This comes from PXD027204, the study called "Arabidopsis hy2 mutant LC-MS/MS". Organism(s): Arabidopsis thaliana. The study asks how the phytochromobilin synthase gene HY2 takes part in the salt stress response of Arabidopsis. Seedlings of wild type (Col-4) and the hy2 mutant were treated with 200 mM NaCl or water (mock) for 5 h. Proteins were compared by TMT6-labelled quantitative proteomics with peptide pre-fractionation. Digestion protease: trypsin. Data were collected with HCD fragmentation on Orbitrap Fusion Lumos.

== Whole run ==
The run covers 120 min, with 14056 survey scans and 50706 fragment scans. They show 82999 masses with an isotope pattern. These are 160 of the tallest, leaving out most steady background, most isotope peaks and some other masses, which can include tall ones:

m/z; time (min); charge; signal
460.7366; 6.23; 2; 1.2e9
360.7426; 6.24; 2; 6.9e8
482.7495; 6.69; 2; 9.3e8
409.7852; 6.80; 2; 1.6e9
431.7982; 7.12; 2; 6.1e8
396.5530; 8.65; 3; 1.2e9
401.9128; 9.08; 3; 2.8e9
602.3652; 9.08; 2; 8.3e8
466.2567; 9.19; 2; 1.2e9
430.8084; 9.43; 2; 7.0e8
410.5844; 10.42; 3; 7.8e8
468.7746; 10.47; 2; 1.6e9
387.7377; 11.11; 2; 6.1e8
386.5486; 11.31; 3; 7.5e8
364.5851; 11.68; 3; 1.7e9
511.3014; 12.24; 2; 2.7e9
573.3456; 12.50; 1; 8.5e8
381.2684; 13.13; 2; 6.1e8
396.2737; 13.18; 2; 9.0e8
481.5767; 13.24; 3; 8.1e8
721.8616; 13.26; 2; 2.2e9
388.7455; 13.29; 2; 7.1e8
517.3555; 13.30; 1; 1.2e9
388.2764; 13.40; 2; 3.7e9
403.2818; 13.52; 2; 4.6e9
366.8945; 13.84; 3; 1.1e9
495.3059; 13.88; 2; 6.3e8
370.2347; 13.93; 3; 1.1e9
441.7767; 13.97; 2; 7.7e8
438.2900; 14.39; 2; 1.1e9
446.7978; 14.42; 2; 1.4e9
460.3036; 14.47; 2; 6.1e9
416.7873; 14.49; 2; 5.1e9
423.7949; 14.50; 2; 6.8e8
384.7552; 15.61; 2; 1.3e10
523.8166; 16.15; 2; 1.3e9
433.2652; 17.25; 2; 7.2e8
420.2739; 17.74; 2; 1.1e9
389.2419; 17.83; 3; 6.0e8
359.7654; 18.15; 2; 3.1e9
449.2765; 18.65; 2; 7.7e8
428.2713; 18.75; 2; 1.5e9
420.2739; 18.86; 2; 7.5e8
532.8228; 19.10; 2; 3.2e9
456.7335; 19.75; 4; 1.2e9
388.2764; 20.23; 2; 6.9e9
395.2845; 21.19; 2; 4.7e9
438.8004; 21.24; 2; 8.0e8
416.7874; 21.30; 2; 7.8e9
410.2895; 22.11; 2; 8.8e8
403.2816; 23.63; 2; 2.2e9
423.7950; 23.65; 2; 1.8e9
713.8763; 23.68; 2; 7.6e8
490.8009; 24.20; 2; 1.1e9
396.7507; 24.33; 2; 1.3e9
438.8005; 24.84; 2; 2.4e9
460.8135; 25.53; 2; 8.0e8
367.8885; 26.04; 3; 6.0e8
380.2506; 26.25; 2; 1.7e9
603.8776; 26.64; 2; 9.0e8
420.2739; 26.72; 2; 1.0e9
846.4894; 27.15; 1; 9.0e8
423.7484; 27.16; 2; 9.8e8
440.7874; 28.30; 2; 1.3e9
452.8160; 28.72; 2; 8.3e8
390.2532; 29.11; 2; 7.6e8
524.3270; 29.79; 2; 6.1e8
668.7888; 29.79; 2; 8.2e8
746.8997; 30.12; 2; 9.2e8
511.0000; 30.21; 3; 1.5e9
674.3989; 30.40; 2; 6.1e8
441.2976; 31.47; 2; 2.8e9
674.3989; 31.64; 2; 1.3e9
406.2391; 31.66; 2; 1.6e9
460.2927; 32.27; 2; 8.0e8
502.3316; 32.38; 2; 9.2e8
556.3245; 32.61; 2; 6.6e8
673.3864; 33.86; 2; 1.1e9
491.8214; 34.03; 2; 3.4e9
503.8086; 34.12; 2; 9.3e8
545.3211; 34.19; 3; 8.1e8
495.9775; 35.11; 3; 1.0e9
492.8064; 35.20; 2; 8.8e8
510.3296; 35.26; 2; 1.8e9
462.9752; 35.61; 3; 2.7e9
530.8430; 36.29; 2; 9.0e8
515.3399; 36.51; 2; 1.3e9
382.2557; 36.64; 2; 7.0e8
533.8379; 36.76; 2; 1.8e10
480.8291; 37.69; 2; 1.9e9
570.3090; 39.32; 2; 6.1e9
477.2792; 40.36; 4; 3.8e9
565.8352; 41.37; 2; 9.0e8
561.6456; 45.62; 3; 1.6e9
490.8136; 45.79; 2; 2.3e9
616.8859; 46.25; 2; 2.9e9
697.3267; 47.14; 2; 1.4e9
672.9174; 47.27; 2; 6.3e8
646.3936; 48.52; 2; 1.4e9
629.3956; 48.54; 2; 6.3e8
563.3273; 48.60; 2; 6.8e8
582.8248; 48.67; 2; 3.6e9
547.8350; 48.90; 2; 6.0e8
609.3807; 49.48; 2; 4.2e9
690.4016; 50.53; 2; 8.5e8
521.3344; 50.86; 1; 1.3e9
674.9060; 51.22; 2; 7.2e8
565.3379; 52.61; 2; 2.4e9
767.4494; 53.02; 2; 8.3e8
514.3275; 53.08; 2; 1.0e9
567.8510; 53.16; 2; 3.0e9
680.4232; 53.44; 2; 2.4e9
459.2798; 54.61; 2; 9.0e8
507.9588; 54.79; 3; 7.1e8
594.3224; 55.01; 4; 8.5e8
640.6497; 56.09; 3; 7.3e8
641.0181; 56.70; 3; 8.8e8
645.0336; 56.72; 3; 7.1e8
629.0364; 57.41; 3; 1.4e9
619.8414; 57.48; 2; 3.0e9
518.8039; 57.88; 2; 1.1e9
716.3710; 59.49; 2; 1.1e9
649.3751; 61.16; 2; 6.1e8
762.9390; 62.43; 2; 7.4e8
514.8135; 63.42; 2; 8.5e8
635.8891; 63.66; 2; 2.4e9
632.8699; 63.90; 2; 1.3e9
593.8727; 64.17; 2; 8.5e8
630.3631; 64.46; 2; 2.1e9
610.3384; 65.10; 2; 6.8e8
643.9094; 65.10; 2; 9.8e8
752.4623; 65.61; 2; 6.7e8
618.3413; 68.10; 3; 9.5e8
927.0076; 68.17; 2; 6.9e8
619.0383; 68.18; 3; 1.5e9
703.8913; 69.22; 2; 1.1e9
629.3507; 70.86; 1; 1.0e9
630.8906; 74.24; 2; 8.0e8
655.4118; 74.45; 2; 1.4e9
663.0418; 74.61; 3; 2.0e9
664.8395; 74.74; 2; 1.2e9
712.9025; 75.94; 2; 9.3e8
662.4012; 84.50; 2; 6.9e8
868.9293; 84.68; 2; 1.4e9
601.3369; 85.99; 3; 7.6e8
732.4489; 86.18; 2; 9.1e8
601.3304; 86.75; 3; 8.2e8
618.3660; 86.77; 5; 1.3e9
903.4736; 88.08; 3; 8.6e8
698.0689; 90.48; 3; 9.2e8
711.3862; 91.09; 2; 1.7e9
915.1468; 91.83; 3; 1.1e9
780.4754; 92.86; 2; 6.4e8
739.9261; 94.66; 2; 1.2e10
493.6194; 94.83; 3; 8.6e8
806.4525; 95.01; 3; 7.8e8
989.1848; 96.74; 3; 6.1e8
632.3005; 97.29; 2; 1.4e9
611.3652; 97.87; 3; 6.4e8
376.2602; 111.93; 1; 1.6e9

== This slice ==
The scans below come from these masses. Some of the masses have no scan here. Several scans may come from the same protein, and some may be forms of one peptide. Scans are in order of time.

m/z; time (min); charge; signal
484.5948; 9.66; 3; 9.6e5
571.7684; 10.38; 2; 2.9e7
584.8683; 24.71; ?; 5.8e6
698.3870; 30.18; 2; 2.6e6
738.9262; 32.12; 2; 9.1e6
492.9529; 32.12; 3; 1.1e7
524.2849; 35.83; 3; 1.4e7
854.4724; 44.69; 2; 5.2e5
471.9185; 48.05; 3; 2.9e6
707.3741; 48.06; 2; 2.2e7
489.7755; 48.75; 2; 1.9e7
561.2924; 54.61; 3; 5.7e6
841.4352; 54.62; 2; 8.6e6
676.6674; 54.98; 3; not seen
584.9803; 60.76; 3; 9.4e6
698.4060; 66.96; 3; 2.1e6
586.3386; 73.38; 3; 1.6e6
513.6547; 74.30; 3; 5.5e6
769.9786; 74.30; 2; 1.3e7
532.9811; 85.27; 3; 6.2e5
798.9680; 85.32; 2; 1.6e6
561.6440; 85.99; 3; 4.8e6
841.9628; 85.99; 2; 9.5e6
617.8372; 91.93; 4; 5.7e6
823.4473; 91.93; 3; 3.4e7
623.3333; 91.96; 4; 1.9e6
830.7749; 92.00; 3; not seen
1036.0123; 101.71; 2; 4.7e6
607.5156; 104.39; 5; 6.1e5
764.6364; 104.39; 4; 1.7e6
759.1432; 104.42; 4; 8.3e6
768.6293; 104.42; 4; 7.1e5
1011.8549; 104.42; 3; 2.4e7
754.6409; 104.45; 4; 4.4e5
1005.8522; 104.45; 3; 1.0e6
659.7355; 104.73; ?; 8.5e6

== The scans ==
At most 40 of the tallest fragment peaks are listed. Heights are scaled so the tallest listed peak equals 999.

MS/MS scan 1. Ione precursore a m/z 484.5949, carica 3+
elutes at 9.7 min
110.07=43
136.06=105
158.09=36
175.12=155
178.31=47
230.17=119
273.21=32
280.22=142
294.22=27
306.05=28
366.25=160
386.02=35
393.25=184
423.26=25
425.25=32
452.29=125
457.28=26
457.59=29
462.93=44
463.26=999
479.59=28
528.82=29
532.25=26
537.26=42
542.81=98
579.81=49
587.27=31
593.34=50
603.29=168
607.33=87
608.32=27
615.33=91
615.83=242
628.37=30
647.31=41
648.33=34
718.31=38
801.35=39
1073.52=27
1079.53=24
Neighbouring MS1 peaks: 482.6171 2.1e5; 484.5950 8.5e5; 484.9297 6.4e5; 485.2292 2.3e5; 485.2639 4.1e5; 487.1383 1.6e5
Plausible peptides:
* (tmt)-K(tmt)M(ox)DAGGNER 0.90
Source protein: ADP-ribosylation factor GTPase-activating protein AGD7 (AGD7, O80925)
Matched peaks: y1-NH3 158.09 | y1 175.12 | whole tag 230.17 | b1^2 294.22 | b3^2 425.25 | p-CH4SO^3 463.26 | y5 532.25 | y6 603.29 | y7 718.31 | y8-CH4SO 801.35

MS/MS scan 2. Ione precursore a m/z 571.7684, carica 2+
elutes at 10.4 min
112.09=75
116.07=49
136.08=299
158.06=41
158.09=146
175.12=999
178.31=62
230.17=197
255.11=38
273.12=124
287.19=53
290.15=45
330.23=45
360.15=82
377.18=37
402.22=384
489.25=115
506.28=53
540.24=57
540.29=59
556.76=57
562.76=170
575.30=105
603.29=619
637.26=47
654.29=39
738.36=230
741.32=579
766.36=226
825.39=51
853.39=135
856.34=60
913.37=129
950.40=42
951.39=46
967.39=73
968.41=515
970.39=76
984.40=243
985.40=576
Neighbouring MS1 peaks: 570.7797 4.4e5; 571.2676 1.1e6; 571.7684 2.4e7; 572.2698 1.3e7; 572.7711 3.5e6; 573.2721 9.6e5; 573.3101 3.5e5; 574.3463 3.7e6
Plausible peptides:
* (tmt)-GDSNYSDR 0.99
Source protein: F10A5.22 (Q9LQZ9)
Matched peaks: imm(R-NH3) 112.09 | imm(Y) 136.08 | y1-NH3 158.09 | y1 175.12 | whole tag 230.17 | y2-NH3 273.12 | b1 287.19 | y2 290.15 | y3-NH3 360.15 | y3 377.18 | b2 402.22 | b3 489.25 | y4 540.24 | p-H2O^2 562.76 | a4 575.30 | b4 603.29 | y5-NH3 637.26 | y5 654.29 | a5 738.36 | y6 741.32 | b5 766.36 | a6 825.39 | b6 853.39 | y7 856.34 | b7-H2O 950.40 | b7-NH3 951.39 | b7 968.41

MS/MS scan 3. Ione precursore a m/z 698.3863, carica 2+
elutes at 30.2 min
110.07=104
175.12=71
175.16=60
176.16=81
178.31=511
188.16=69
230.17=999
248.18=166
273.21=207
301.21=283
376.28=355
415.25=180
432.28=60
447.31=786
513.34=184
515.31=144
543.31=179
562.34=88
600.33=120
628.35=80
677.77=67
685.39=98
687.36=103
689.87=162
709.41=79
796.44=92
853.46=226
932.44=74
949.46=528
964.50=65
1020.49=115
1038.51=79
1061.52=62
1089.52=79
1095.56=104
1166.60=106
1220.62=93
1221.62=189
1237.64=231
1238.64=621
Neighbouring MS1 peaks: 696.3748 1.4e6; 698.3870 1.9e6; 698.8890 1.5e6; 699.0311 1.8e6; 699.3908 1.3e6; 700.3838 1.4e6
Plausible peptides:
* (tmt)-ANQGSFDAK(tmt) 0.99
Source protein: Cytochrome P450 708A2 (CYP708A2, Q8L7D5)
Matched peaks: whole tag 230.17 | a1 273.21 | b1 301.21 | y1 376.28 | b2 415.25 | y2 447.31 | a3 515.31 | b3 543.31 | y3 562.34 | b4 600.33 | b5 687.36 | p-NH3^2 689.87 | y4 709.41 | y5 796.44 | y6 853.46 | b7-NH3 932.44 | b7 949.46 | y7-NH3 964.50 | b8 1020.49 | y8 1095.56

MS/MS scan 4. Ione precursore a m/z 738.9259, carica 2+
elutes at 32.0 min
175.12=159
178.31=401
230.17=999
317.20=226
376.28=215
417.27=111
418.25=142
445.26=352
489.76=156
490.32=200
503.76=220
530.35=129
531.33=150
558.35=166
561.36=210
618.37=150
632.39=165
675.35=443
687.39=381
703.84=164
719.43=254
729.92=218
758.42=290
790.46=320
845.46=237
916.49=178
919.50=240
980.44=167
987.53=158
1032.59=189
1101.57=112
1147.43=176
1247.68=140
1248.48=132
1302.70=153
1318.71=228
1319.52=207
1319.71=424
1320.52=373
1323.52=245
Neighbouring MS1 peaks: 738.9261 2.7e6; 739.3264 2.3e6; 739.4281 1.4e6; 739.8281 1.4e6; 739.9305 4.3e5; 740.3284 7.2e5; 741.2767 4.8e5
Plausible peptides:
* (tmt)-SQLEASAANK(tmt) 0.99
Source protein: ADP-ribosylation factor GTPase-activating protein AGD7 (AGD7, O80925)
Matched peaks: whole tag 230.17 | b1 317.20 | y1 376.28 | a2 417.27 | b2 445.26 | y2 490.32 | a3 530.35 | b3 558.35 | y3 561.36 | y4 632.39 | b4 687.39 | y5 719.43 | p-H2O^2 729.92 | b5 758.42 | y6 790.46 | b6 845.46 | b7 916.49 | y7 919.50 | b8 987.53 | y8 1032.59 | b9 1101.57

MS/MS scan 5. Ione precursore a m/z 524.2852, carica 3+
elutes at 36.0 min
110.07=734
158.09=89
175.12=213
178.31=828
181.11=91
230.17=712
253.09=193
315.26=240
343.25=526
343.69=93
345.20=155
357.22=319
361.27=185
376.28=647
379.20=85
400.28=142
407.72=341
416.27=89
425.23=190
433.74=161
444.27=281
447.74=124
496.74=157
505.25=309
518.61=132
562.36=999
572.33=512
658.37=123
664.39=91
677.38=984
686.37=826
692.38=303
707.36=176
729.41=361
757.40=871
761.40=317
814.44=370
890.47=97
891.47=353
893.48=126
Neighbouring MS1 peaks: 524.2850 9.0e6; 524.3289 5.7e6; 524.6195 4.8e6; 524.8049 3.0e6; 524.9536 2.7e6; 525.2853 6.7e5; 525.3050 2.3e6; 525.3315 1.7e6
Plausible peptides:
* (tmt)-DVQNAHDWK(tmt) 0.99
Source protein: Photosystem I chlorophyll a/b-binding protein 5, chloroplastic (LHCA5, Q9C639)
Matched peaks: imm(H) 110.07 | whole tag 230.17 | int HD 253.09 | b1 345.20 | y1 376.28 | y4^2 407.72 | a2 416.27 | b2 444.27 | b6^2 447.74 | b7-NH3^2 496.74 | b7^2 505.25 | p-NH3^3 518.61 | y2 562.36 | b3 572.33 | a4 658.37 | y3 677.38 | b4 686.37 | a5 729.41 | b5 757.40 | y4 814.44

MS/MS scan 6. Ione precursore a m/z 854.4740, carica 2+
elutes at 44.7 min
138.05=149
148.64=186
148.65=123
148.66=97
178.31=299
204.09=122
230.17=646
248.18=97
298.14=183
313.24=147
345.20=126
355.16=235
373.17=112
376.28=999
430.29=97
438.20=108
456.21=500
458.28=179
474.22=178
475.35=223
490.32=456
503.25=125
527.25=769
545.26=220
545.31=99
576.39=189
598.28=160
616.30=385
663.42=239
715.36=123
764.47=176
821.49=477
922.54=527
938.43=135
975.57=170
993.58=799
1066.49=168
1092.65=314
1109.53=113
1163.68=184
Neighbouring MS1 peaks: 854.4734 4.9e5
Plausible peptides:
* (ac)-ATTGTAAVATGTSTVK(tmt) 0.99
Source protein: Uncharacterized protein At4g28440 (At4g28440, O49453)
Matched peaks: whole tag 230.17 | b3-H2O 298.14 | b4-H2O 355.16 | b4 373.17 | y1 376.28 | b5-H2O 456.21 | b5 474.22 | y2 475.35 | b6-H2O 527.25 | b6 545.26 | y3 576.39 | b7-H2O 598.28 | b7 616.30 | y4 663.42 | b8 715.36 | y5 764.47 | y6 821.49 | y7 922.54 | y8-H2O 975.57 | y8 993.58 | y9 1092.65 | y10 1163.68

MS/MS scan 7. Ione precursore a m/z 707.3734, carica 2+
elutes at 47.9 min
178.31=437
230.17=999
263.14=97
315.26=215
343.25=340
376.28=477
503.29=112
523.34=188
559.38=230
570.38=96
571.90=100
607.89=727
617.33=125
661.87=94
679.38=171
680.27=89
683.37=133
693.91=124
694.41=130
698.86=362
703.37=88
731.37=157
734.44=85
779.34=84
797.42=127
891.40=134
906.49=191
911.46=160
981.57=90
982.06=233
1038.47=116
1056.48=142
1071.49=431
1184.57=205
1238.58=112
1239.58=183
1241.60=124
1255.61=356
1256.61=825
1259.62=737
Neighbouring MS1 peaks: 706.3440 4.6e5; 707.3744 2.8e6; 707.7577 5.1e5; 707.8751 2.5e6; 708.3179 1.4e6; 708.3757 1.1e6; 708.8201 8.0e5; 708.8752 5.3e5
Plausible peptides:
* (tmt)-LC(cam)NNC(cam)FK(tmt) 0.99
Source protein: F10A5.22 (Q9LQZ9)
Matched peaks: whole tag 230.17 | a1 315.26 | b1 343.25 | y1 376.28 | b2 503.29 | y2 523.34 | b3 617.33 | y3 683.37 | p-NH3^2 698.86 | a4 703.37 | b4 731.37 | y4 797.42 | b5 891.40 | y5 911.46 | b6 1038.47 | y6 1071.49

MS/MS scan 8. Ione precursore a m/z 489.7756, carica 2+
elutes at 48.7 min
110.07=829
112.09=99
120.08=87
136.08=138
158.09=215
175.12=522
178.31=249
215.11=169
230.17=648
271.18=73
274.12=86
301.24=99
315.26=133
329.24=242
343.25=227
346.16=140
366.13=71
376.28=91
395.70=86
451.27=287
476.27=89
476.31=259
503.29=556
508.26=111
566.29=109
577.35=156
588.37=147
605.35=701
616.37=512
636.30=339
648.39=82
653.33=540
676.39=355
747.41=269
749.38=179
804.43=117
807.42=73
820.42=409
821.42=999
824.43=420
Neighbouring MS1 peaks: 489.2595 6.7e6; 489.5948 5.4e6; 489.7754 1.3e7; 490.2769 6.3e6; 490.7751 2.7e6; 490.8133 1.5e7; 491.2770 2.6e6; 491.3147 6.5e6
Plausible peptides: unknown
Some peaks fit a peptide that may have been co-isolated: (tmt)-VFEAHSDYIR, 3+, precursor 489.26. Ions: y1 175.12 | y3 451.27 | b2 476.31 | y4 566.29 | b3 605.35 | y5 653.33 | b4 676.39

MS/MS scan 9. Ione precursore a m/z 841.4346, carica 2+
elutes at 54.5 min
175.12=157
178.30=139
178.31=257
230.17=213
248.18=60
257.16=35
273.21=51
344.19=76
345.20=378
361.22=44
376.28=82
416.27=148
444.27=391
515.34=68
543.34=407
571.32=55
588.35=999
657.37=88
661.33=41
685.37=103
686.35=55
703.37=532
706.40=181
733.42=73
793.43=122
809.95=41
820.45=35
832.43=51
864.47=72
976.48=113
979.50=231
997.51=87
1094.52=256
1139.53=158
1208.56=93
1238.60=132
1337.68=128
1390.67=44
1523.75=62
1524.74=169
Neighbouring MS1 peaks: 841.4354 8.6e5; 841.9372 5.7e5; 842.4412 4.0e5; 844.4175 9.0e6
Plausible peptides:
* (tmt)-DVVYSADN(deam)NLSVR 0.99
Source protein: Probable carboxylesterase 12 (CXE12, Q9SMN0)
Matched peaks: y1 175.12 | whole tag 230.17 | y2-NH3 257.16 | y3-NH3 344.19 | b1 345.20 | y3 361.22 | a2 416.27 | b2 444.27 | a3 515.34 | b3 543.34 | y5-NH3 571.32 | y5 588.35 | y6-H2O 685.37 | y6-NH3 686.35 | y6 703.37 | b4 706.40 | b5 793.43 | p-H2O^2 832.43 | b6 864.47 | y9 976.48 | b7 979.50 | b8 1094.52 | y10 1139.53 | b9 1208.56 | y11 1238.60 | y12 1337.68 | b11-H2O 1390.67

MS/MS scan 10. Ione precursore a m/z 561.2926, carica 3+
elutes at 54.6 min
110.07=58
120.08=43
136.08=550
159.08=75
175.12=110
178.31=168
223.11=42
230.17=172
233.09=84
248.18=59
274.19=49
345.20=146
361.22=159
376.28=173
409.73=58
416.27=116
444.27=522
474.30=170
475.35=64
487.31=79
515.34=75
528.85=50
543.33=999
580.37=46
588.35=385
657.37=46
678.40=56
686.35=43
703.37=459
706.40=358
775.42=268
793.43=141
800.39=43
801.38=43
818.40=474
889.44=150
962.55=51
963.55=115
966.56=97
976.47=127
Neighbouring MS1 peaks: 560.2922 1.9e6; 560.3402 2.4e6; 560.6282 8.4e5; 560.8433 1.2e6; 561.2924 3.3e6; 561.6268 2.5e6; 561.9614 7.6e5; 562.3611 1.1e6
Same neutral mass as scan 9, at another charge and at about the same time. Recurring here: scan 9's b3, b4, b5, y1, y3, y5, y6 and y9.
Plausible peptides:
* (tmt)-DVVYSADN(deam)NLSVR 0.95
Source protein: Probable carboxylesterase 12 (CXE12, Q9SMN0)
Matched peaks: imm(Y) 136.08 | int SA 159.08 | y1 175.12 | whole tag 230.17 | y2 274.19 | b1 345.20 | y3 361.22 | a2 416.27 | b2 444.27 | y4 474.30 | a3 515.34 | b3 543.33 | y5 588.35 | a4 678.40 | y6-NH3 686.35 | y6 703.37 | b4 706.40 | b5-H2O 775.42 | b5 793.43 | y7-H2O 800.39 | y7-NH3 801.38 | y7 818.40 | y8 889.44 | y9 976.47

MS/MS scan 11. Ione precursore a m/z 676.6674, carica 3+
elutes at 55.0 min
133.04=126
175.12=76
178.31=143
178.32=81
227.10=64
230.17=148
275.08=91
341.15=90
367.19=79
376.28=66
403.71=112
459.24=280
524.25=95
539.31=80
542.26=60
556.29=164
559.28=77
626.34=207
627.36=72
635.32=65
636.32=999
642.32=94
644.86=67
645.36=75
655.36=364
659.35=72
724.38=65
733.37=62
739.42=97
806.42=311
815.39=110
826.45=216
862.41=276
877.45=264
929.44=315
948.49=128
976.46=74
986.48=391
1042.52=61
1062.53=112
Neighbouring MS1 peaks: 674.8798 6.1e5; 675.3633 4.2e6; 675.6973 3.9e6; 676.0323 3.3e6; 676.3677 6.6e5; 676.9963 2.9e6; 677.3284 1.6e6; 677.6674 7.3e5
Plausible peptides:
* (tmt)-NDPVC(cam)NIC(cam)SISGHVAR 0.90
Source protein: F10A5.22 (Q9LQZ9)
Matched peaks: imm(C(cam)) 133.04 | y1 175.12 | whole tag 230.17 | b2 459.24 | y5 539.31 | b3 556.29 | y6 626.34 | a4 627.36 | b4 655.36 | y7 739.42 | b5 815.39 | y8 826.45 | b6 929.44 | y9 986.48 | b7 1042.52

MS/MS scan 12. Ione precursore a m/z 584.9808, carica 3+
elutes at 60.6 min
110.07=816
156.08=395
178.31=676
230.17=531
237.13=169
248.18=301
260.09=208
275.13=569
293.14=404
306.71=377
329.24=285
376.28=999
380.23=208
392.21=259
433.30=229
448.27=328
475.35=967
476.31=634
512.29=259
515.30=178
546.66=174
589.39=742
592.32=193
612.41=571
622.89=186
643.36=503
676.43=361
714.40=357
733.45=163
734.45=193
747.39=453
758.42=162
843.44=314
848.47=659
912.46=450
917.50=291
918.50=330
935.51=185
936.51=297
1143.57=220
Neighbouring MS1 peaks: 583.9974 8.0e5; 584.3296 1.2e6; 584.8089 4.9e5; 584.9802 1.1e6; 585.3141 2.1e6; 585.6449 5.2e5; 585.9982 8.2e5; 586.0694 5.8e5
Plausible peptides:
* (tmt)-VFLSGDSAGANIVHH 0.99
Source protein: Probable carboxylesterase 12 (CXE12, Q9SMN0)
Matched peaks: imm(H) 110.07 | y1 156.08 | whole tag 230.17 | int SGD 260.09 | y2-H2O 275.13 | y2 293.14 | b1 329.24 | y3 392.21 | b2 476.31 | b3 589.39 | b4 676.43 | b5 733.45 | y7 747.39 | b6 848.47 | b7-H2O 917.50 | b7-H2O+i 918.50 | b7 935.51

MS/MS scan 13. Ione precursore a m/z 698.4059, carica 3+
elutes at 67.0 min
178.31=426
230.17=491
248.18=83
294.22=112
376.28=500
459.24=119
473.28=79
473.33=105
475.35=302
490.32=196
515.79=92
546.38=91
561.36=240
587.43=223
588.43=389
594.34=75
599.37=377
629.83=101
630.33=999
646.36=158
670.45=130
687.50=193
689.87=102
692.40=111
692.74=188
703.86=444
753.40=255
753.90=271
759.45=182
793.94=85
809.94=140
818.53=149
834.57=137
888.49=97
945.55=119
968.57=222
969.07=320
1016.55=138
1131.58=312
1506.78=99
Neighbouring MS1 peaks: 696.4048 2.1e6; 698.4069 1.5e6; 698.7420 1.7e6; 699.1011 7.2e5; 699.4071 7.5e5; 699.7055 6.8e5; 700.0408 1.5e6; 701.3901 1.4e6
Plausible peptides:
* (tmt)-K(tmt)PGC(cam)ENDFVLVK(tmt) 0.99
Source protein: UDP-N-acetylmuramoyl-L-alanyl-D-glutamate--2,6-diaminopimelate ligase MurE homolog, chloroplastic (AT9943_LOCUS4524, A0A7G2E651)
Matched peaks: whole tag 230.17 | b1^2 294.22 | y1 376.28 | y2 475.35 | b5^2 515.79 | b1 587.43 | y3 588.43 | b7^2 630.33 | y4 687.50 | p-H2O^3 692.40 | p-NH3^3 692.74 | b8^2 703.86 | b9^2 753.40 | y11^2 753.90 | b10^2 809.94 | y5 834.57 | y11 1506.78

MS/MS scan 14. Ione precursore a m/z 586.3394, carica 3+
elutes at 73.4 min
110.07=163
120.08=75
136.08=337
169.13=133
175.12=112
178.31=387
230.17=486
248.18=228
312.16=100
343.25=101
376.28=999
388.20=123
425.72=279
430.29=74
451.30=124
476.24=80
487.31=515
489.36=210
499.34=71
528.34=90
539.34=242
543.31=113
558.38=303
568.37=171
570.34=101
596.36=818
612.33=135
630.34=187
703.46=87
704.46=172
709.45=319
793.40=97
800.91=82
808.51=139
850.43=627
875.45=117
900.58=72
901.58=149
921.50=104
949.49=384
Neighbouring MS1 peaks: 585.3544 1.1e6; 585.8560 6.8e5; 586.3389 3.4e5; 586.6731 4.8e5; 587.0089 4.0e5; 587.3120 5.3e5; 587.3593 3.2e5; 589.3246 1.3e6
Plausible peptides:
* (tmt)-GGGAASYGVVLGYK(tmt) 0.99
Source protein: Berberine bridge enzyme-like 10 (At1g30720, Q9SA87)
Matched peaks: imm(Y) 136.08 | whole tag 230.17 | y1 376.28 | y2 539.34 | b5 543.31 | y3 596.36 | b6-H2O 612.33 | b6 630.34 | y4 709.45 | b7 793.40 | y5 808.51 | b8 850.43 | a9 921.50 | b9 949.49

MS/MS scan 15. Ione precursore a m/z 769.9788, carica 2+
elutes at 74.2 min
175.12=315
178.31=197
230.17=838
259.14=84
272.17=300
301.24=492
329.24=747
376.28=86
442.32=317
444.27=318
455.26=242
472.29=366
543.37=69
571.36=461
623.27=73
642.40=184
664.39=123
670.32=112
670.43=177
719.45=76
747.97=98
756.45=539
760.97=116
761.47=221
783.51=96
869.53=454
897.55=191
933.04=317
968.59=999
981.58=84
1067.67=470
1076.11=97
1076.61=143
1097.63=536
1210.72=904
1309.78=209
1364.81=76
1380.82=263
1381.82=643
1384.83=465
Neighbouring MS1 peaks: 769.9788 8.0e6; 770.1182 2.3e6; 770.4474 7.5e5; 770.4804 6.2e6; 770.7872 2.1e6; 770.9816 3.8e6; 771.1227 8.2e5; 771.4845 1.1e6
Plausible peptides:
* (tmt)-VIEANIVVPVTR 0.99
Source protein: Uncharacterized protein At4g28440 (At4g28440, O49453)
Matched peaks: y1 175.12 | whole tag 230.17 | y2-NH3 259.14 | a1 301.24 | b1 329.24 | b2 442.32 | y4-NH3 455.26 | y4 472.29 | a3 543.37 | b3 571.36 | b4 642.40 | y6 670.43 | b5 756.45 | p-H2O^2 760.97 | p-NH3^2 761.47 | y7 783.51 | b6 869.53 | y8 897.55 | b7 968.59 | b8 1067.67 | y10 1097.63 | y11 1210.72

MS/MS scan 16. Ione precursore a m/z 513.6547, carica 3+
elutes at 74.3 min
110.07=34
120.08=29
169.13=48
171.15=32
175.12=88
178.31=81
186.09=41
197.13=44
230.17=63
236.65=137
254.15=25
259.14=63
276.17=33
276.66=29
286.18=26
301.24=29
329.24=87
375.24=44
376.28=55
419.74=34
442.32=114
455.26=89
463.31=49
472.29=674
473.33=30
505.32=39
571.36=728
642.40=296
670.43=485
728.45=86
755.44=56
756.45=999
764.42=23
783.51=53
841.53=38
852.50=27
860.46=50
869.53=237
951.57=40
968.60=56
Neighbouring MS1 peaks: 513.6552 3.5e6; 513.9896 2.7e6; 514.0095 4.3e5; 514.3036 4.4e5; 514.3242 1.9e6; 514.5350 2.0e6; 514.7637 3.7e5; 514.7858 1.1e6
The same neutral mass as scan 15, in a different charge state and at about the same time. The peaks in common include that scan's b4, b5, b6, b7, y1, y4, y6 and y7.
Plausible peptides:
* (tmt)-VIEANIVVPVTR 0.99
Source protein: Uncharacterized protein At4g28440 (At4g28440, O49453)
Matched peaks: int VP-CO 169.13 | y1 175.12 | int AN 186.09 | int VP 197.13 | whole tag 230.17 | y4^2 236.65 | y2-NH3 259.14 | y2 276.17 | y5^2 286.18 | a1 301.24 | b1 329.24 | y3 375.24 | b2 442.32 | y4-NH3 455.26 | y4 472.29 | b3 571.36 | b4 642.40 | y6 670.43 | a5 728.45 | b5 756.45 | y7 783.51 | a6 841.53 | b6-NH3 852.50 | b6 869.53 | b7-NH3 951.57 | b7 968.60

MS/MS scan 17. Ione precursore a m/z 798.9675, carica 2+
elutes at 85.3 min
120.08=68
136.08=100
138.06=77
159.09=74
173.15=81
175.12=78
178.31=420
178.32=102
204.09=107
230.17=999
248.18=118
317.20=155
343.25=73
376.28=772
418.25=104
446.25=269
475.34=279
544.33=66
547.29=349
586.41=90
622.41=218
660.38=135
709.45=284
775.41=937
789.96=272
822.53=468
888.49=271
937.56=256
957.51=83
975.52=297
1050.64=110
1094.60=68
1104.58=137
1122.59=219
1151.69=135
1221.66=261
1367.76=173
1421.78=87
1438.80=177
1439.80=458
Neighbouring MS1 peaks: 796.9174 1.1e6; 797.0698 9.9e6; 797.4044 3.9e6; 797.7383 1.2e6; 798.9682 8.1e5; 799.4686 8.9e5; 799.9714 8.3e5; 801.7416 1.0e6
Plausible peptides:
* (tmt)-SETIDLSFVK(tmt) 0.99
Source protein: Condensin complex subunit 2 (CAPH, Q564K3)
Matched peaks: imm(F) 120.08 | whole tag 230.17 | b1 317.20 | y1 376.28 | a2 418.25 | b2 446.25 | y2 475.34 | b3 547.29 | y3 622.41 | b4 660.38 | y4 709.45 | b5 775.41 | p-H2O^2 789.96 | y5 822.53 | b6 888.49 | y6 937.56 | b7-H2O 957.51 | b7 975.52 | y7 1050.64 | a8 1094.60 | b8-H2O 1104.58 | b8 1122.59 | y8 1151.69 | b9 1221.66

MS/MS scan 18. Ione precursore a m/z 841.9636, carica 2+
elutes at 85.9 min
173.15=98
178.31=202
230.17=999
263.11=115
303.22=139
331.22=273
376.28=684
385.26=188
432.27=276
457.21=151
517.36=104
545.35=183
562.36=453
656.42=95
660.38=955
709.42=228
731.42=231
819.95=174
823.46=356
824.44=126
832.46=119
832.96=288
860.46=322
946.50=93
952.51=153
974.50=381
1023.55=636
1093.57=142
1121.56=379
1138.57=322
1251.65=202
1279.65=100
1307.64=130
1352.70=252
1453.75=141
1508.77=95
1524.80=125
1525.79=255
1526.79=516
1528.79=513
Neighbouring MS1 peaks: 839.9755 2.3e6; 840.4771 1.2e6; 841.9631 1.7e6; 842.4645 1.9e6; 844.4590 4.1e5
Plausible peptides:
* (tmt)-TTIDAENFWK(tmt) 0.99
Source protein: Berberine bridge enzyme-like 10 (At1g30720, Q9SA87)
Matched peaks: whole tag 230.17 | a1 303.22 | b1 331.22 | y1 376.28 | b2 432.27 | a3 517.36 | b3 545.35 | y2 562.36 | b4 660.38 | y3 709.42 | b5 731.42 | y4 823.46 | a6 832.46 | p-H2O^2 832.96 | b6 860.46 | a7 946.50 | y5 952.51 | b7 974.50 | y6 1023.55 | a8 1093.57 | b8 1121.56 | y7 1138.57 | y8 1251.65 | a9 1279.65 | b9 1307.64 | y9 1352.70

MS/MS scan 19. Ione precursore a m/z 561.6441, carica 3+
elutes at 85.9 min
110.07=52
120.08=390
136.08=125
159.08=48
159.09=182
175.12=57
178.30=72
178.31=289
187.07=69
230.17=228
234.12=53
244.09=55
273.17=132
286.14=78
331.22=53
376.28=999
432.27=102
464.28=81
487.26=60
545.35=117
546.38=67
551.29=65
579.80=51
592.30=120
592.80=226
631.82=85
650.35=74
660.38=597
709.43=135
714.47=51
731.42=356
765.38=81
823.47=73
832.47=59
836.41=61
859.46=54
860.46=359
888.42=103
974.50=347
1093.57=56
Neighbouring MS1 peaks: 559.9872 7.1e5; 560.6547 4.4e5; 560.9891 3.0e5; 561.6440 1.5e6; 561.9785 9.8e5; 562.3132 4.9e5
Same neutral mass as scan 18, in a different charge state and at about the same time. Recurring here: that scan's b3, b4, b5, b6, b7, y1, y3 and y4.
Plausible peptides:
* (tmt)-TTIDAENFWK(tmt) 0.99
Source protein: Berberine bridge enzyme-like 10 (At1g30720, Q9SA87)
Matched peaks: imm(F) 120.08 | int DA-CO 159.08 | imm(W) 159.09 | int DA 187.07 | whole tag 230.17 | int EN 244.09 | y2-NH3^2 273.17 | b1 331.22 | y1 376.28 | b2 432.27 | b3 545.35 | b4 660.38 | y3 709.43 | b5 731.42 | y4 823.47 | a6 832.47 | b6 860.46 | b7 974.50

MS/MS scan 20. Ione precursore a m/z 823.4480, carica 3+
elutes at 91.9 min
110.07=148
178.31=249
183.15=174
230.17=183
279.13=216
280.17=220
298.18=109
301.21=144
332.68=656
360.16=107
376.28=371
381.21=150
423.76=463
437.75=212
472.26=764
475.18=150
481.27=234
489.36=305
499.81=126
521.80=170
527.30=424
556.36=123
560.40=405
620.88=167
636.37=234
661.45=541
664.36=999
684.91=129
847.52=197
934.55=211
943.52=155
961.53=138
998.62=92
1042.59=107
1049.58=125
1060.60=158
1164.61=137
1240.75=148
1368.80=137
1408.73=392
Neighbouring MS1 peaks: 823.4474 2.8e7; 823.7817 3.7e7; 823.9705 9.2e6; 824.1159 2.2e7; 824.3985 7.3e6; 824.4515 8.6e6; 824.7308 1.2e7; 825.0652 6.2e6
Plausible peptides:
* (tmt)-APEHPISVPFDDSWTALK(tmt) 0.99
Source protein: Probable carboxylesterase 12 (CXE12, Q9SMN0)
Matched peaks: imm(H) 110.07 | whole tag 230.17 | int PIS-H2O 280.17 | int PIS 298.18 | b1 301.21 | b4^2 332.68 | int PFD 360.16 | y1 376.28 | b5^2 381.21 | b6^2 437.75 | b7-H2O^2 472.26 | int PFDD 475.18 | b7^2 481.27 | y2 489.36 | b8-H2O^2 521.80 | b3 527.30 | y3 560.40 | a4 636.37 | y4 661.45 | b4 664.36 | y5 847.52 | y6 934.55 | b7-H2O 943.52 | b7 961.53 | b8-H2O 1042.59 | y7 1049.58 | b8 1060.60 | y8 1164.61 | y10 1408.73

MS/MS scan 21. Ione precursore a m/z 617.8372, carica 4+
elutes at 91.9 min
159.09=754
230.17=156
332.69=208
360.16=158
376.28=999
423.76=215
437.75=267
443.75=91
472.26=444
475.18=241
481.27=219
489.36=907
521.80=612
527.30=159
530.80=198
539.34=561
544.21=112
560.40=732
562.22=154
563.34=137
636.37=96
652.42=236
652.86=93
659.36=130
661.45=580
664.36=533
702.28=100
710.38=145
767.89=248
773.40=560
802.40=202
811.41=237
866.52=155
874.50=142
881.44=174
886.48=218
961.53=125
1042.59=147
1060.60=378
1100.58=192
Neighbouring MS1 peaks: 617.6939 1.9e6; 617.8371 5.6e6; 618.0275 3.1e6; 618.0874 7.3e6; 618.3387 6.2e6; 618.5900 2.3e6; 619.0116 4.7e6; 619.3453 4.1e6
Same neutral mass as scan 20, at another charge and at about the same time. The peaks in common include scan 20's b6^2, b7, b7^2, b8, y1, y2, y3 and y4.
Plausible peptides:
* (tmt)-APEHPISVPFDDSWTALK(tmt) 0.99
Source protein: Probable carboxylesterase 12 (CXE12, Q9SMN0)
Matched peaks: imm(W) 159.09 | whole tag 230.17 | b4^2 332.69 | int PFD 360.16 | y1 376.28 | b6^2 437.75 | b7-H2O^2 472.26 | int PFDD 475.18 | b7^2 481.27 | y2 489.36 | b8-H2O^2 521.80 | b3 527.30 | b8^2 530.80 | y3 560.40 | int PFDDS 562.22 | a4 636.37 | b10^2 652.86 | y4 661.45 | b4 664.36 | b11^2 710.38 | b12^2 767.89 | b13-H2O^2 802.40 | b13^2 811.41 | b6 874.50 | b7 961.53 | b8-H2O 1042.59 | b8 1060.60
Further peaks fit a co-eluting peptide: (tmt)-NVTDNIVDVIYK(tmt), 3+, precursor 617.69. Ions: y2 539.34 | y3 652.42 | b4 659.36 | b5 773.40 | y5 866.52 | b6 886.48 | b8 1100.58

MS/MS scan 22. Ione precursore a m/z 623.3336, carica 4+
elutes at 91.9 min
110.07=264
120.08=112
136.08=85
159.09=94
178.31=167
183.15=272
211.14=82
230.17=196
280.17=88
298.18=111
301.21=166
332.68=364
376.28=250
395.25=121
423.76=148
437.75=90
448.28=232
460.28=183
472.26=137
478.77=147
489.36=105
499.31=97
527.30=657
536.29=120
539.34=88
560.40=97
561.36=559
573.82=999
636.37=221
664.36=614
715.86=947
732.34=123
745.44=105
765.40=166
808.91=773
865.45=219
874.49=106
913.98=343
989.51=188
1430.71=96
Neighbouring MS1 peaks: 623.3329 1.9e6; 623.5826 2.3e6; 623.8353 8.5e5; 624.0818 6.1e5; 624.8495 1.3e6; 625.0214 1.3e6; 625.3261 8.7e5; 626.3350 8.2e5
Against scan 20, this peptide measures about 21.98 Da heavier. The peaks in common include that scan's b1, b3, b4, b4^2, b6^2, y1, y2 and y3. Moved by the same mass: that scan's y10 to 1430.71.
Plausible peptides:
* (tmt)-APEHPISVPFDDSWTALK(tmt) with a sodium ion in place of a proton (+21.982 Da) (unlocalised) 0.90
Source protein: Probable carboxylesterase 12 (CXE12, Q9SMN0)
Matched peaks: imm(H) 110.07 | imm(F) 120.08 | imm(W) 159.09 | int PI-CO 183.15 | int PI 211.14 | whole tag 230.17 | int PIS-H2O 280.17 | int PIS 298.18 | b1 301.21 | b4^2 332.68 | y1 376.28 | b6^2 437.75 | b7-H2O^2 472.26 | y2 489.36 | a3 499.31 | b3 527.30 | y7^2 536.29 | y3 560.40 | a4 636.37 | b4 664.36 | y10^2 715.86 | y11^2 765.40 | y12^2 808.91 | y13^2 865.45 | y14^2 913.98 | y10 1430.71

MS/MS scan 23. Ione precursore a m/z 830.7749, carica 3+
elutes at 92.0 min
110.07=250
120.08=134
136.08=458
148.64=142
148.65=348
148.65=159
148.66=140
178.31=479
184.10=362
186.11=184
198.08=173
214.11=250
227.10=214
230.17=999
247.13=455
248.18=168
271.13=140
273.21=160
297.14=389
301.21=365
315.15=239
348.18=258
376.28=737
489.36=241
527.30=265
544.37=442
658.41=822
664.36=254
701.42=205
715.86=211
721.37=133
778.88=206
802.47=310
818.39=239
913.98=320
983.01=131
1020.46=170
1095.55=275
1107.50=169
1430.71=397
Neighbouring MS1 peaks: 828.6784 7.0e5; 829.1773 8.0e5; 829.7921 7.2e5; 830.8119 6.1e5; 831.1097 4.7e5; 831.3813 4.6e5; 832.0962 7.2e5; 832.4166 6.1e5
Plausible peptides:
* (tmt)-APEHPISVPFDDSWTALK(tmt) with a sodium ion in place of a proton (+21.982 Da) (unlocalised) 0.40
* another sequence or form 0.60
Source protein: Probable carboxylesterase 12 (CXE12, Q9SMN0), if the peptide is right
Matched peaks: imm(H) 110.07 | imm(F) 120.08 | whole tag 230.17 | a1 273.21 | b1 301.21 | y1 376.28 | y2 489.36 | b3 527.30 | b4 664.36 | y10^2 715.86 | b11^2 721.37 | b12^2 778.88 | y14^2 913.98 | y17^2 1095.55 | y10 1430.71

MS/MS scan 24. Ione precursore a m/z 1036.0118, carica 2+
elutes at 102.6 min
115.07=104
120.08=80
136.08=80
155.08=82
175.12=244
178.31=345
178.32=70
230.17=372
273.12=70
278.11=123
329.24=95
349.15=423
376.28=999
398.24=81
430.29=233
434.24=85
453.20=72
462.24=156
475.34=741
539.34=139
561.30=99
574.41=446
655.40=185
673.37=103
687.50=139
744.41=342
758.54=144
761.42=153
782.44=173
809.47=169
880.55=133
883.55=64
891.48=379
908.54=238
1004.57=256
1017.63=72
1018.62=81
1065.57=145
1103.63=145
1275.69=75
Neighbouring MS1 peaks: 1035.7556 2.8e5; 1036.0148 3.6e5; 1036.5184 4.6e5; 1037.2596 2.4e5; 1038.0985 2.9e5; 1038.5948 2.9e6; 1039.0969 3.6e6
Plausible peptides: none found

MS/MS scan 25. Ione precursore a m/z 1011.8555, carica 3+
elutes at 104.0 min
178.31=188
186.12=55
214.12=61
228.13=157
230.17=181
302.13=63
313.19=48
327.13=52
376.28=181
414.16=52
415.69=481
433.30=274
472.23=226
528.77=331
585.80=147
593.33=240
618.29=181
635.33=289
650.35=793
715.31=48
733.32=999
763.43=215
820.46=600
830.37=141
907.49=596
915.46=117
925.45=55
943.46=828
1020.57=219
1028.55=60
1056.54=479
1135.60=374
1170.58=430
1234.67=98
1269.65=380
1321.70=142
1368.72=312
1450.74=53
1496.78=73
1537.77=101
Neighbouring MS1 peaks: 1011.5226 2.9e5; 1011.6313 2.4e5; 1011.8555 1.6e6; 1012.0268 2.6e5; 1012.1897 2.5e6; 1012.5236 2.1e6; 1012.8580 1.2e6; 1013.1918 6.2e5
Plausible peptides:
* (tmt)-DGTDDPLLNVVQSESVDLSGLGC(cam)GK(tmt) 0.99
Source protein: Probable carboxylesterase 12 (CXE12, Q9SMN0)
Matched peaks: int NV-CO 186.12 | int NV 214.12 | int LN 228.13 | whole tag 230.17 | int SVD 302.13 | int NVV 313.19 | y1 376.28 | y2 433.30 | y3 593.33 | b4 618.29 | y4 650.35 | b5-H2O 715.31 | b5 733.32 | y5 763.43 | y6 820.46 | b6 830.37 | y7 907.49 | a7 915.46 | b7-H2O 925.45 | b7 943.46 | y8 1020.57 | a8 1028.55 | b8 1056.54 | y9 1135.60 | b9 1170.58 | y10 1234.67 | b10 1269.65 | y11 1321.70 | b11 1368.72 | y12 1450.74 | b12 1496.78 | y13 1537.77

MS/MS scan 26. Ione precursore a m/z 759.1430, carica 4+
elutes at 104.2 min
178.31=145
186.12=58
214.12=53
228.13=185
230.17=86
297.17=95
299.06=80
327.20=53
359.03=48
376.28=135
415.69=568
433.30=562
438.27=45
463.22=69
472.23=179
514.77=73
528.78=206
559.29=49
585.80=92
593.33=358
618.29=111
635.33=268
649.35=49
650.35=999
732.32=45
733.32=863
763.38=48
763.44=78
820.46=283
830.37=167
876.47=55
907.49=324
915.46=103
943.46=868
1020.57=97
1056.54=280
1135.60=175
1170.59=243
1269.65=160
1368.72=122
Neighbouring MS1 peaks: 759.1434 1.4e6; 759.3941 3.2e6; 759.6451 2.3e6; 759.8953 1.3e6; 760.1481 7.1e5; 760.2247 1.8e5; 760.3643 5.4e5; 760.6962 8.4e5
Same neutral mass as scan 25, in a different charge state and at about the same time. Recurring here: scan 25's y2, y3, y4, y5, y6, y7, y8 and y9.
Plausible peptides:
* (tmt)-DGTDDPLLNVVQSESVDLSGLGC(cam)GK(tmt) 0.99
Source protein: Probable carboxylesterase 12 (CXE12, Q9SMN0)
Matched peaks: int NV-CO 186.12 | int NV 214.12 | int LN 228.13 | whole tag 230.17 | y3^2 297.17 | int LNV 327.20 | y1 376.28 | y2 433.30 | int PLLN 438.27 | y3 593.33 | b4 618.29 | y4 650.35 | b5 733.32 | y5 763.44 | y6 820.46 | b6 830.37 | y7 907.49 | a7 915.46 | b7 943.46 | y8 1020.57 | b8 1056.54 | y9 1135.60 | b9 1170.59 | b10 1269.65 | b11 1368.72

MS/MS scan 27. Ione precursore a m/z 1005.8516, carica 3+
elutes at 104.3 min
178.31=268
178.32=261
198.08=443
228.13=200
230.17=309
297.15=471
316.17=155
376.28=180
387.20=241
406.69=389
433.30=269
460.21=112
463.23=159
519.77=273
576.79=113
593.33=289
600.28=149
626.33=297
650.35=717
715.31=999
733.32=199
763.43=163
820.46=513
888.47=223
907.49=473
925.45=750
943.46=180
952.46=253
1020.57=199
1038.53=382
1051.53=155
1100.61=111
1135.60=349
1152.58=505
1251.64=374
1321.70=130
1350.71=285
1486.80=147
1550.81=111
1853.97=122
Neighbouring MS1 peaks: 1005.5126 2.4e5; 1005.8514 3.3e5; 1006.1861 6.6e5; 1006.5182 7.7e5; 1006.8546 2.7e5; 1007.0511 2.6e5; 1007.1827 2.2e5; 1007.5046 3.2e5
Plausible peptides: unidentified

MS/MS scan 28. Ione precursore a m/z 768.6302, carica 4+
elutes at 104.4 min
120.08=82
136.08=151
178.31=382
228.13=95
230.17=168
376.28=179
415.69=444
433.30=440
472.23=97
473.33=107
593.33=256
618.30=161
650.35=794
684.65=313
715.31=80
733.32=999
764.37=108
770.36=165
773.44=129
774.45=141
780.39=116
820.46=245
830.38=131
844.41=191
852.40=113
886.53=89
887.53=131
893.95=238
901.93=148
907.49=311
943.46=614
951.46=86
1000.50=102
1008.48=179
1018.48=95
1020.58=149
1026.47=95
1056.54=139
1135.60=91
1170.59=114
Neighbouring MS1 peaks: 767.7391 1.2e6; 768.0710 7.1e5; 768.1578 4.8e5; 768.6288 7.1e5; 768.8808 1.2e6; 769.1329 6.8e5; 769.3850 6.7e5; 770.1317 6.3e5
Relative to scan 25, this peptide measures about 37.95 Da heavier. Shared peaks include scan 25's y1, y2, y3, y4, y6, y7, y8 and y9.
Plausible peptides:
* (tmt)-DGTDDPLLNVVQSESVDLSGLGC(cam)GK(tmt), carrying a calcium ion in place of two protons (+37.947 Da) at an undetermined site 0.90
Source protein: Probable carboxylesterase 12 (CXE12, Q9SMN0)
Matched peaks: int LN 228.13 | whole tag 230.17 | y1 376.28 | y2 433.30 | y3 593.33 | b4 618.30 | y4 650.35 | b5-H2O 715.31 | b5 733.32 | p-NH3^4 764.37 | y6 820.46 | b6 830.38 | y14^2 852.40 | y15^2 901.93 | y7 907.49 | b7 943.46 | y16^2 951.46 | y17^2 1008.48 | y8 1020.58 | b8 1056.54 | y9 1135.60 | b9 1170.59

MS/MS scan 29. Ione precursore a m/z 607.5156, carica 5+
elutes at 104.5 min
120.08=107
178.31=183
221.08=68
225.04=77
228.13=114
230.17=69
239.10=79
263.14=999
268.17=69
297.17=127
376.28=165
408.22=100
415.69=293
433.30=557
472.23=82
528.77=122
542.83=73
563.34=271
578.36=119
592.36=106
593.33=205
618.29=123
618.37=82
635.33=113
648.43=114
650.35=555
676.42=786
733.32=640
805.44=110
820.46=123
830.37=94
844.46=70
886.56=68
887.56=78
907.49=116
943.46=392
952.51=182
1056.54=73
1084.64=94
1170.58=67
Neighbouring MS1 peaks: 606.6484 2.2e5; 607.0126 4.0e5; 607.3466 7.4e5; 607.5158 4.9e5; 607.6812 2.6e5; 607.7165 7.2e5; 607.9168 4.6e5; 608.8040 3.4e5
The same neutral mass as scan 26, in a different charge state and at about the same time. Shared peaks include scan 26's b9, y1, y2, y3, y3^2, y4, y6 and y7.
Plausible peptides:
* (tmt)-DGTDDPLLNVVQSESVDLSGLGC(cam)GK(tmt) 0.99
Source protein: Probable carboxylesterase 12 (CXE12, Q9SMN0)
Matched peaks: int LN 228.13 | whole tag 230.17 | y3^2 297.17 | y1 376.28 | y2 433.30 | y3 593.33 | b4 618.29 | y4 650.35 | b5 733.32 | y6 820.46 | b6 830.37 | y7 907.49 | b7 943.46 | b8 1056.54 | b9 1170.58

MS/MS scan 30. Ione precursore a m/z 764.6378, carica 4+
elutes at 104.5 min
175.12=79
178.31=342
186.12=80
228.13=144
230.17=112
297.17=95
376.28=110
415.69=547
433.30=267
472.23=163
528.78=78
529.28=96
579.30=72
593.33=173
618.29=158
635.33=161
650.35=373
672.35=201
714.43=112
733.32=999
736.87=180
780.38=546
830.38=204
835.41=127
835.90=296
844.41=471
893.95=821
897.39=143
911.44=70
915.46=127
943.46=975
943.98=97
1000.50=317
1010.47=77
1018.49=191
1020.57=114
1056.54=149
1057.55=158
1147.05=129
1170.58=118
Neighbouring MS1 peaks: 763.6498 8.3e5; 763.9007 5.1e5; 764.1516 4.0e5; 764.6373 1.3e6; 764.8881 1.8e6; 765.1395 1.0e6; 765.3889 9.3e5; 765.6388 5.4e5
Plausible peptides: unidentified

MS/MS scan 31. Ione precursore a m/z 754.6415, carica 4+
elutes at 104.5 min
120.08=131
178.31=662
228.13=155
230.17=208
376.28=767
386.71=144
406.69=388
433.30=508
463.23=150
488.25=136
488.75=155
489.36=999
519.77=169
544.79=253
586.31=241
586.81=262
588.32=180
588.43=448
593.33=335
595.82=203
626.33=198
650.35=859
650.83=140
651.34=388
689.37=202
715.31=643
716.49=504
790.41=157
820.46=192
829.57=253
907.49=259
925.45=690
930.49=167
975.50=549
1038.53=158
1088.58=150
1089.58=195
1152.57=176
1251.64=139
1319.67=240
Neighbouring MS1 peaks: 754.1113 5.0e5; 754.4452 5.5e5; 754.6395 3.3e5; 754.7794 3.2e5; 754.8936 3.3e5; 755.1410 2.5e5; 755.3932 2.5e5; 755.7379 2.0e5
Plausible peptides:
* (tmt)-D(-h2o)GTDDPLLNVVQSESVDLSGLGC(cam)GK(tmt) 0.10
* (tmt)-DGTD(-h2o)DPLLNVVQSESVDLSGLGC(cam)GK(tmt) 0.10
* (tmt)-DGTDD(-h2o)PLLNVVQSESVDLSGLGC(cam)GK(tmt) 0.10
* (tmt)-DGT(-h2o)DDPLLNVVQSESVDLSGLGC(cam)GK(tmt) 0.05
* another sequence or form 0.65
Source protein: Probable carboxylesterase 12 (CXE12, Q9SMN0), if the peptide is right
Matched peaks (top candidate): int GLG 228.13 | whole tag 230.17 | y1 376.28 | y2 433.30 | y3 593.33 | y4 650.35 | b5 715.31 | y6 820.46 | y7 907.49 | b7 925.45 | b8 1038.53 | b9 1152.57 | b10 1251.64

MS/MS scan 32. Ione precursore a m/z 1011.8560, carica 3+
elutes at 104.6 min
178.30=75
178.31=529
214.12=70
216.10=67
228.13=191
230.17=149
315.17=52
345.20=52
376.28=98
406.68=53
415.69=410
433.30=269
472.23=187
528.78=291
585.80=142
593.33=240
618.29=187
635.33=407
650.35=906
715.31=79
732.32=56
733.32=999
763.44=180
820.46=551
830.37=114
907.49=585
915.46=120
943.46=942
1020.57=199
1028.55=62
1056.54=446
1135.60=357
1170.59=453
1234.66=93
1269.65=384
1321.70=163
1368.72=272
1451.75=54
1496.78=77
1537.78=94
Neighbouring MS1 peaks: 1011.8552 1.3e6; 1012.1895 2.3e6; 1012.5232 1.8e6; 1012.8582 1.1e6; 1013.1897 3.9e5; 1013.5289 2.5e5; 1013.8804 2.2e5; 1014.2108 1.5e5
Same precursor as scan 25. Recurring here: scan 25's y5, y6, y7, y8, y9, y10, y11 and y13.
Plausible peptides:
* (tmt)-DGTDDPLLNVVQSESVDLSGLGC(cam)GK(tmt) 0.99
Source protein: Probable carboxylesterase 12 (CXE12, Q9SMN0)
Matched peaks: int NV 214.12 | int QS 216.10 | int LN 228.13 | whole tag 230.17 | int VQS 315.17 | b1 345.20 | y1 376.28 | y2 433.30 | y3 593.33 | b4 618.29 | y4 650.35 | b5-H2O 715.31 | b5 733.32 | y5 763.44 | y6 820.46 | b6 830.37 | y7 907.49 | a7 915.46 | b7 943.46 | y8 1020.57 | a8 1028.55 | b8 1056.54 | y9 1135.60 | b9 1170.59 | y10 1234.66 | b10 1269.65 | y11 1321.70 | b11 1368.72 | b12 1496.78 | y13 1537.78

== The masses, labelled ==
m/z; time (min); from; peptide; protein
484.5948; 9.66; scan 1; (tmt)-K(tmt)M(ox)DAGGNER; AGD7
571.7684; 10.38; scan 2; (tmt)-GDSNYSDR; F10A5.22 (Q9LQZ9)
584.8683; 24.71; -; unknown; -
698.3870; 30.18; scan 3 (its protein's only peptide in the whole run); (tmt)-ANQGSFDAK(tmt); CYP708A2 (rests on one peptide)
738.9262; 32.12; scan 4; (tmt)-SQLEASAANK(tmt); AGD7
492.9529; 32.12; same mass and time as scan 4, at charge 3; (tmt)-SQLEASAANK(tmt); AGD7
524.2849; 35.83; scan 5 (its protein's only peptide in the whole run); (tmt)-DVQNAHDWK(tmt); LHCA5 (rests on one peptide)
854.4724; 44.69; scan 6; (ac)-ATTGTAAVATGTSTVK(tmt); At4g28440
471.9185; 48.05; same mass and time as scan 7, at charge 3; (tmt)-LC(cam)NNC(cam)FK(tmt); F10A5.22 (Q9LQZ9)
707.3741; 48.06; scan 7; (tmt)-LC(cam)NNC(cam)FK(tmt); F10A5.22 (Q9LQZ9)
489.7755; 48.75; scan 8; unknown; -
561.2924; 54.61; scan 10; (tmt)-DVVYSADN(deam)NLSVR; CXE12
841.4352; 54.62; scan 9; (tmt)-DVVYSADN(deam)NLSVR; CXE12
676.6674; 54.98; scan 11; (tmt)-NDPVC(cam)NIC(cam)SISGHVAR; F10A5.22 (Q9LQZ9)
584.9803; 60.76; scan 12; (tmt)-VFLSGDSAGANIVHH; CXE12
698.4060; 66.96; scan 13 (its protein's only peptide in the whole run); (tmt)-K(tmt)PGC(cam)ENDFVLVK(tmt); UDP-N-acetylmuramoyl-L-alanyl-D-glutamate--2,6-diaminopimelate ligase MurE homolog, chloroplastic (A0A7G2E651) (rests on one peptide)
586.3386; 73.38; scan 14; (tmt)-GGGAASYGVVLGYK(tmt); At1g30720
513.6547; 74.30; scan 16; (tmt)-VIEANIVVPVTR; At4g28440
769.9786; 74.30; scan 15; (tmt)-VIEANIVVPVTR; At4g28440
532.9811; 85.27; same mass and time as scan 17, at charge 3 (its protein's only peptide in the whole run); (tmt)-SETIDLSFVK(tmt); CAPH (rests on one peptide)
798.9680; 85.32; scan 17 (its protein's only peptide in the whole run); (tmt)-SETIDLSFVK(tmt); CAPH (rests on one peptide)
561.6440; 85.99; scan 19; (tmt)-TTIDAENFWK(tmt); At1g30720
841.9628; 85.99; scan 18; (tmt)-TTIDAENFWK(tmt); At1g30720
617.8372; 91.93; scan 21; (tmt)-APEHPISVPFDDSWTALK(tmt); CXE12
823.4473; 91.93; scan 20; (tmt)-APEHPISVPFDDSWTALK(tmt); CXE12
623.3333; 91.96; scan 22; (tmt)-APEHPISVPFDDSWTALK(tmt), carrying a sodium ion in place of a proton (+21.982 Da) at an undetermined site; CXE12
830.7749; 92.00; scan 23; (tmt)-APEHPISVPFDDSWTALK(tmt) with a sodium ion in place of a proton (+21.982 Da); the site is not settled (only a guess); CXE12, if the peptide is right
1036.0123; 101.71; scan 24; unknown; -
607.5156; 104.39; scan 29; (tmt)-DGTDDPLLNVVQSESVDLSGLGC(cam)GK(tmt); CXE12
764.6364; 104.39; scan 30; unknown; -
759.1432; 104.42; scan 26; (tmt)-DGTDDPLLNVVQSESVDLSGLGC(cam)GK(tmt); CXE12
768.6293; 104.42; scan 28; (tmt)-DGTDDPLLNVVQSESVDLSGLGC(cam)GK(tmt) with a calcium ion in place of two protons (+37.947 Da) (unlocalised); CXE12
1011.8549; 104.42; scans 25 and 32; (tmt)-DGTDDPLLNVVQSESVDLSGLGC(cam)GK(tmt); CXE12
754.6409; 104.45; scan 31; (tmt)-D(-h2o)GTDDPLLNVVQSESVDLSGLGC(cam)GK(tmt) (only a guess); CXE12, if the peptide is right
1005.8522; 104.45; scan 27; unknown; -
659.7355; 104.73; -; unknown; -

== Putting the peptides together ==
- Scans 1 and 4: 2 peptides of ADP-ribosylation factor GTPase-activating protein AGD7 (AGD7, O80925). These scans cover residues 71-79 and 199-208 of its 456 residues.
- Scans 2, 7 and 11: 3 peptides of F10A5.22 (Q9LQZ9). These scans cover residues 147-153, 182-197 and 202-209 of its 265 residues.
- Scans 6, 15 and 16: 2 peptides of Uncharacterized protein At4g28440 (At4g28440, O49453). These scans cover residues 2-17 and 41-52 of its 153 residues.
- Scans 9, 10, 12, 20, 21, 22, 25, 26, 28, 29 and 32: 4 peptides of Probable carboxylesterase 12 (CXE12, Q9SMN0). These scans cover residues 44-56, 115-132, 156-170 and 232-256 of its 324 residues. Scans 23 and 31 may belong here too.
- Scans 14, 18 and 19: 2 peptides of Berberine bridge enzyme-like 10 (At1g30720, Q9SA87). These scans cover residues 229-242 and 509-518 of its 527 residues.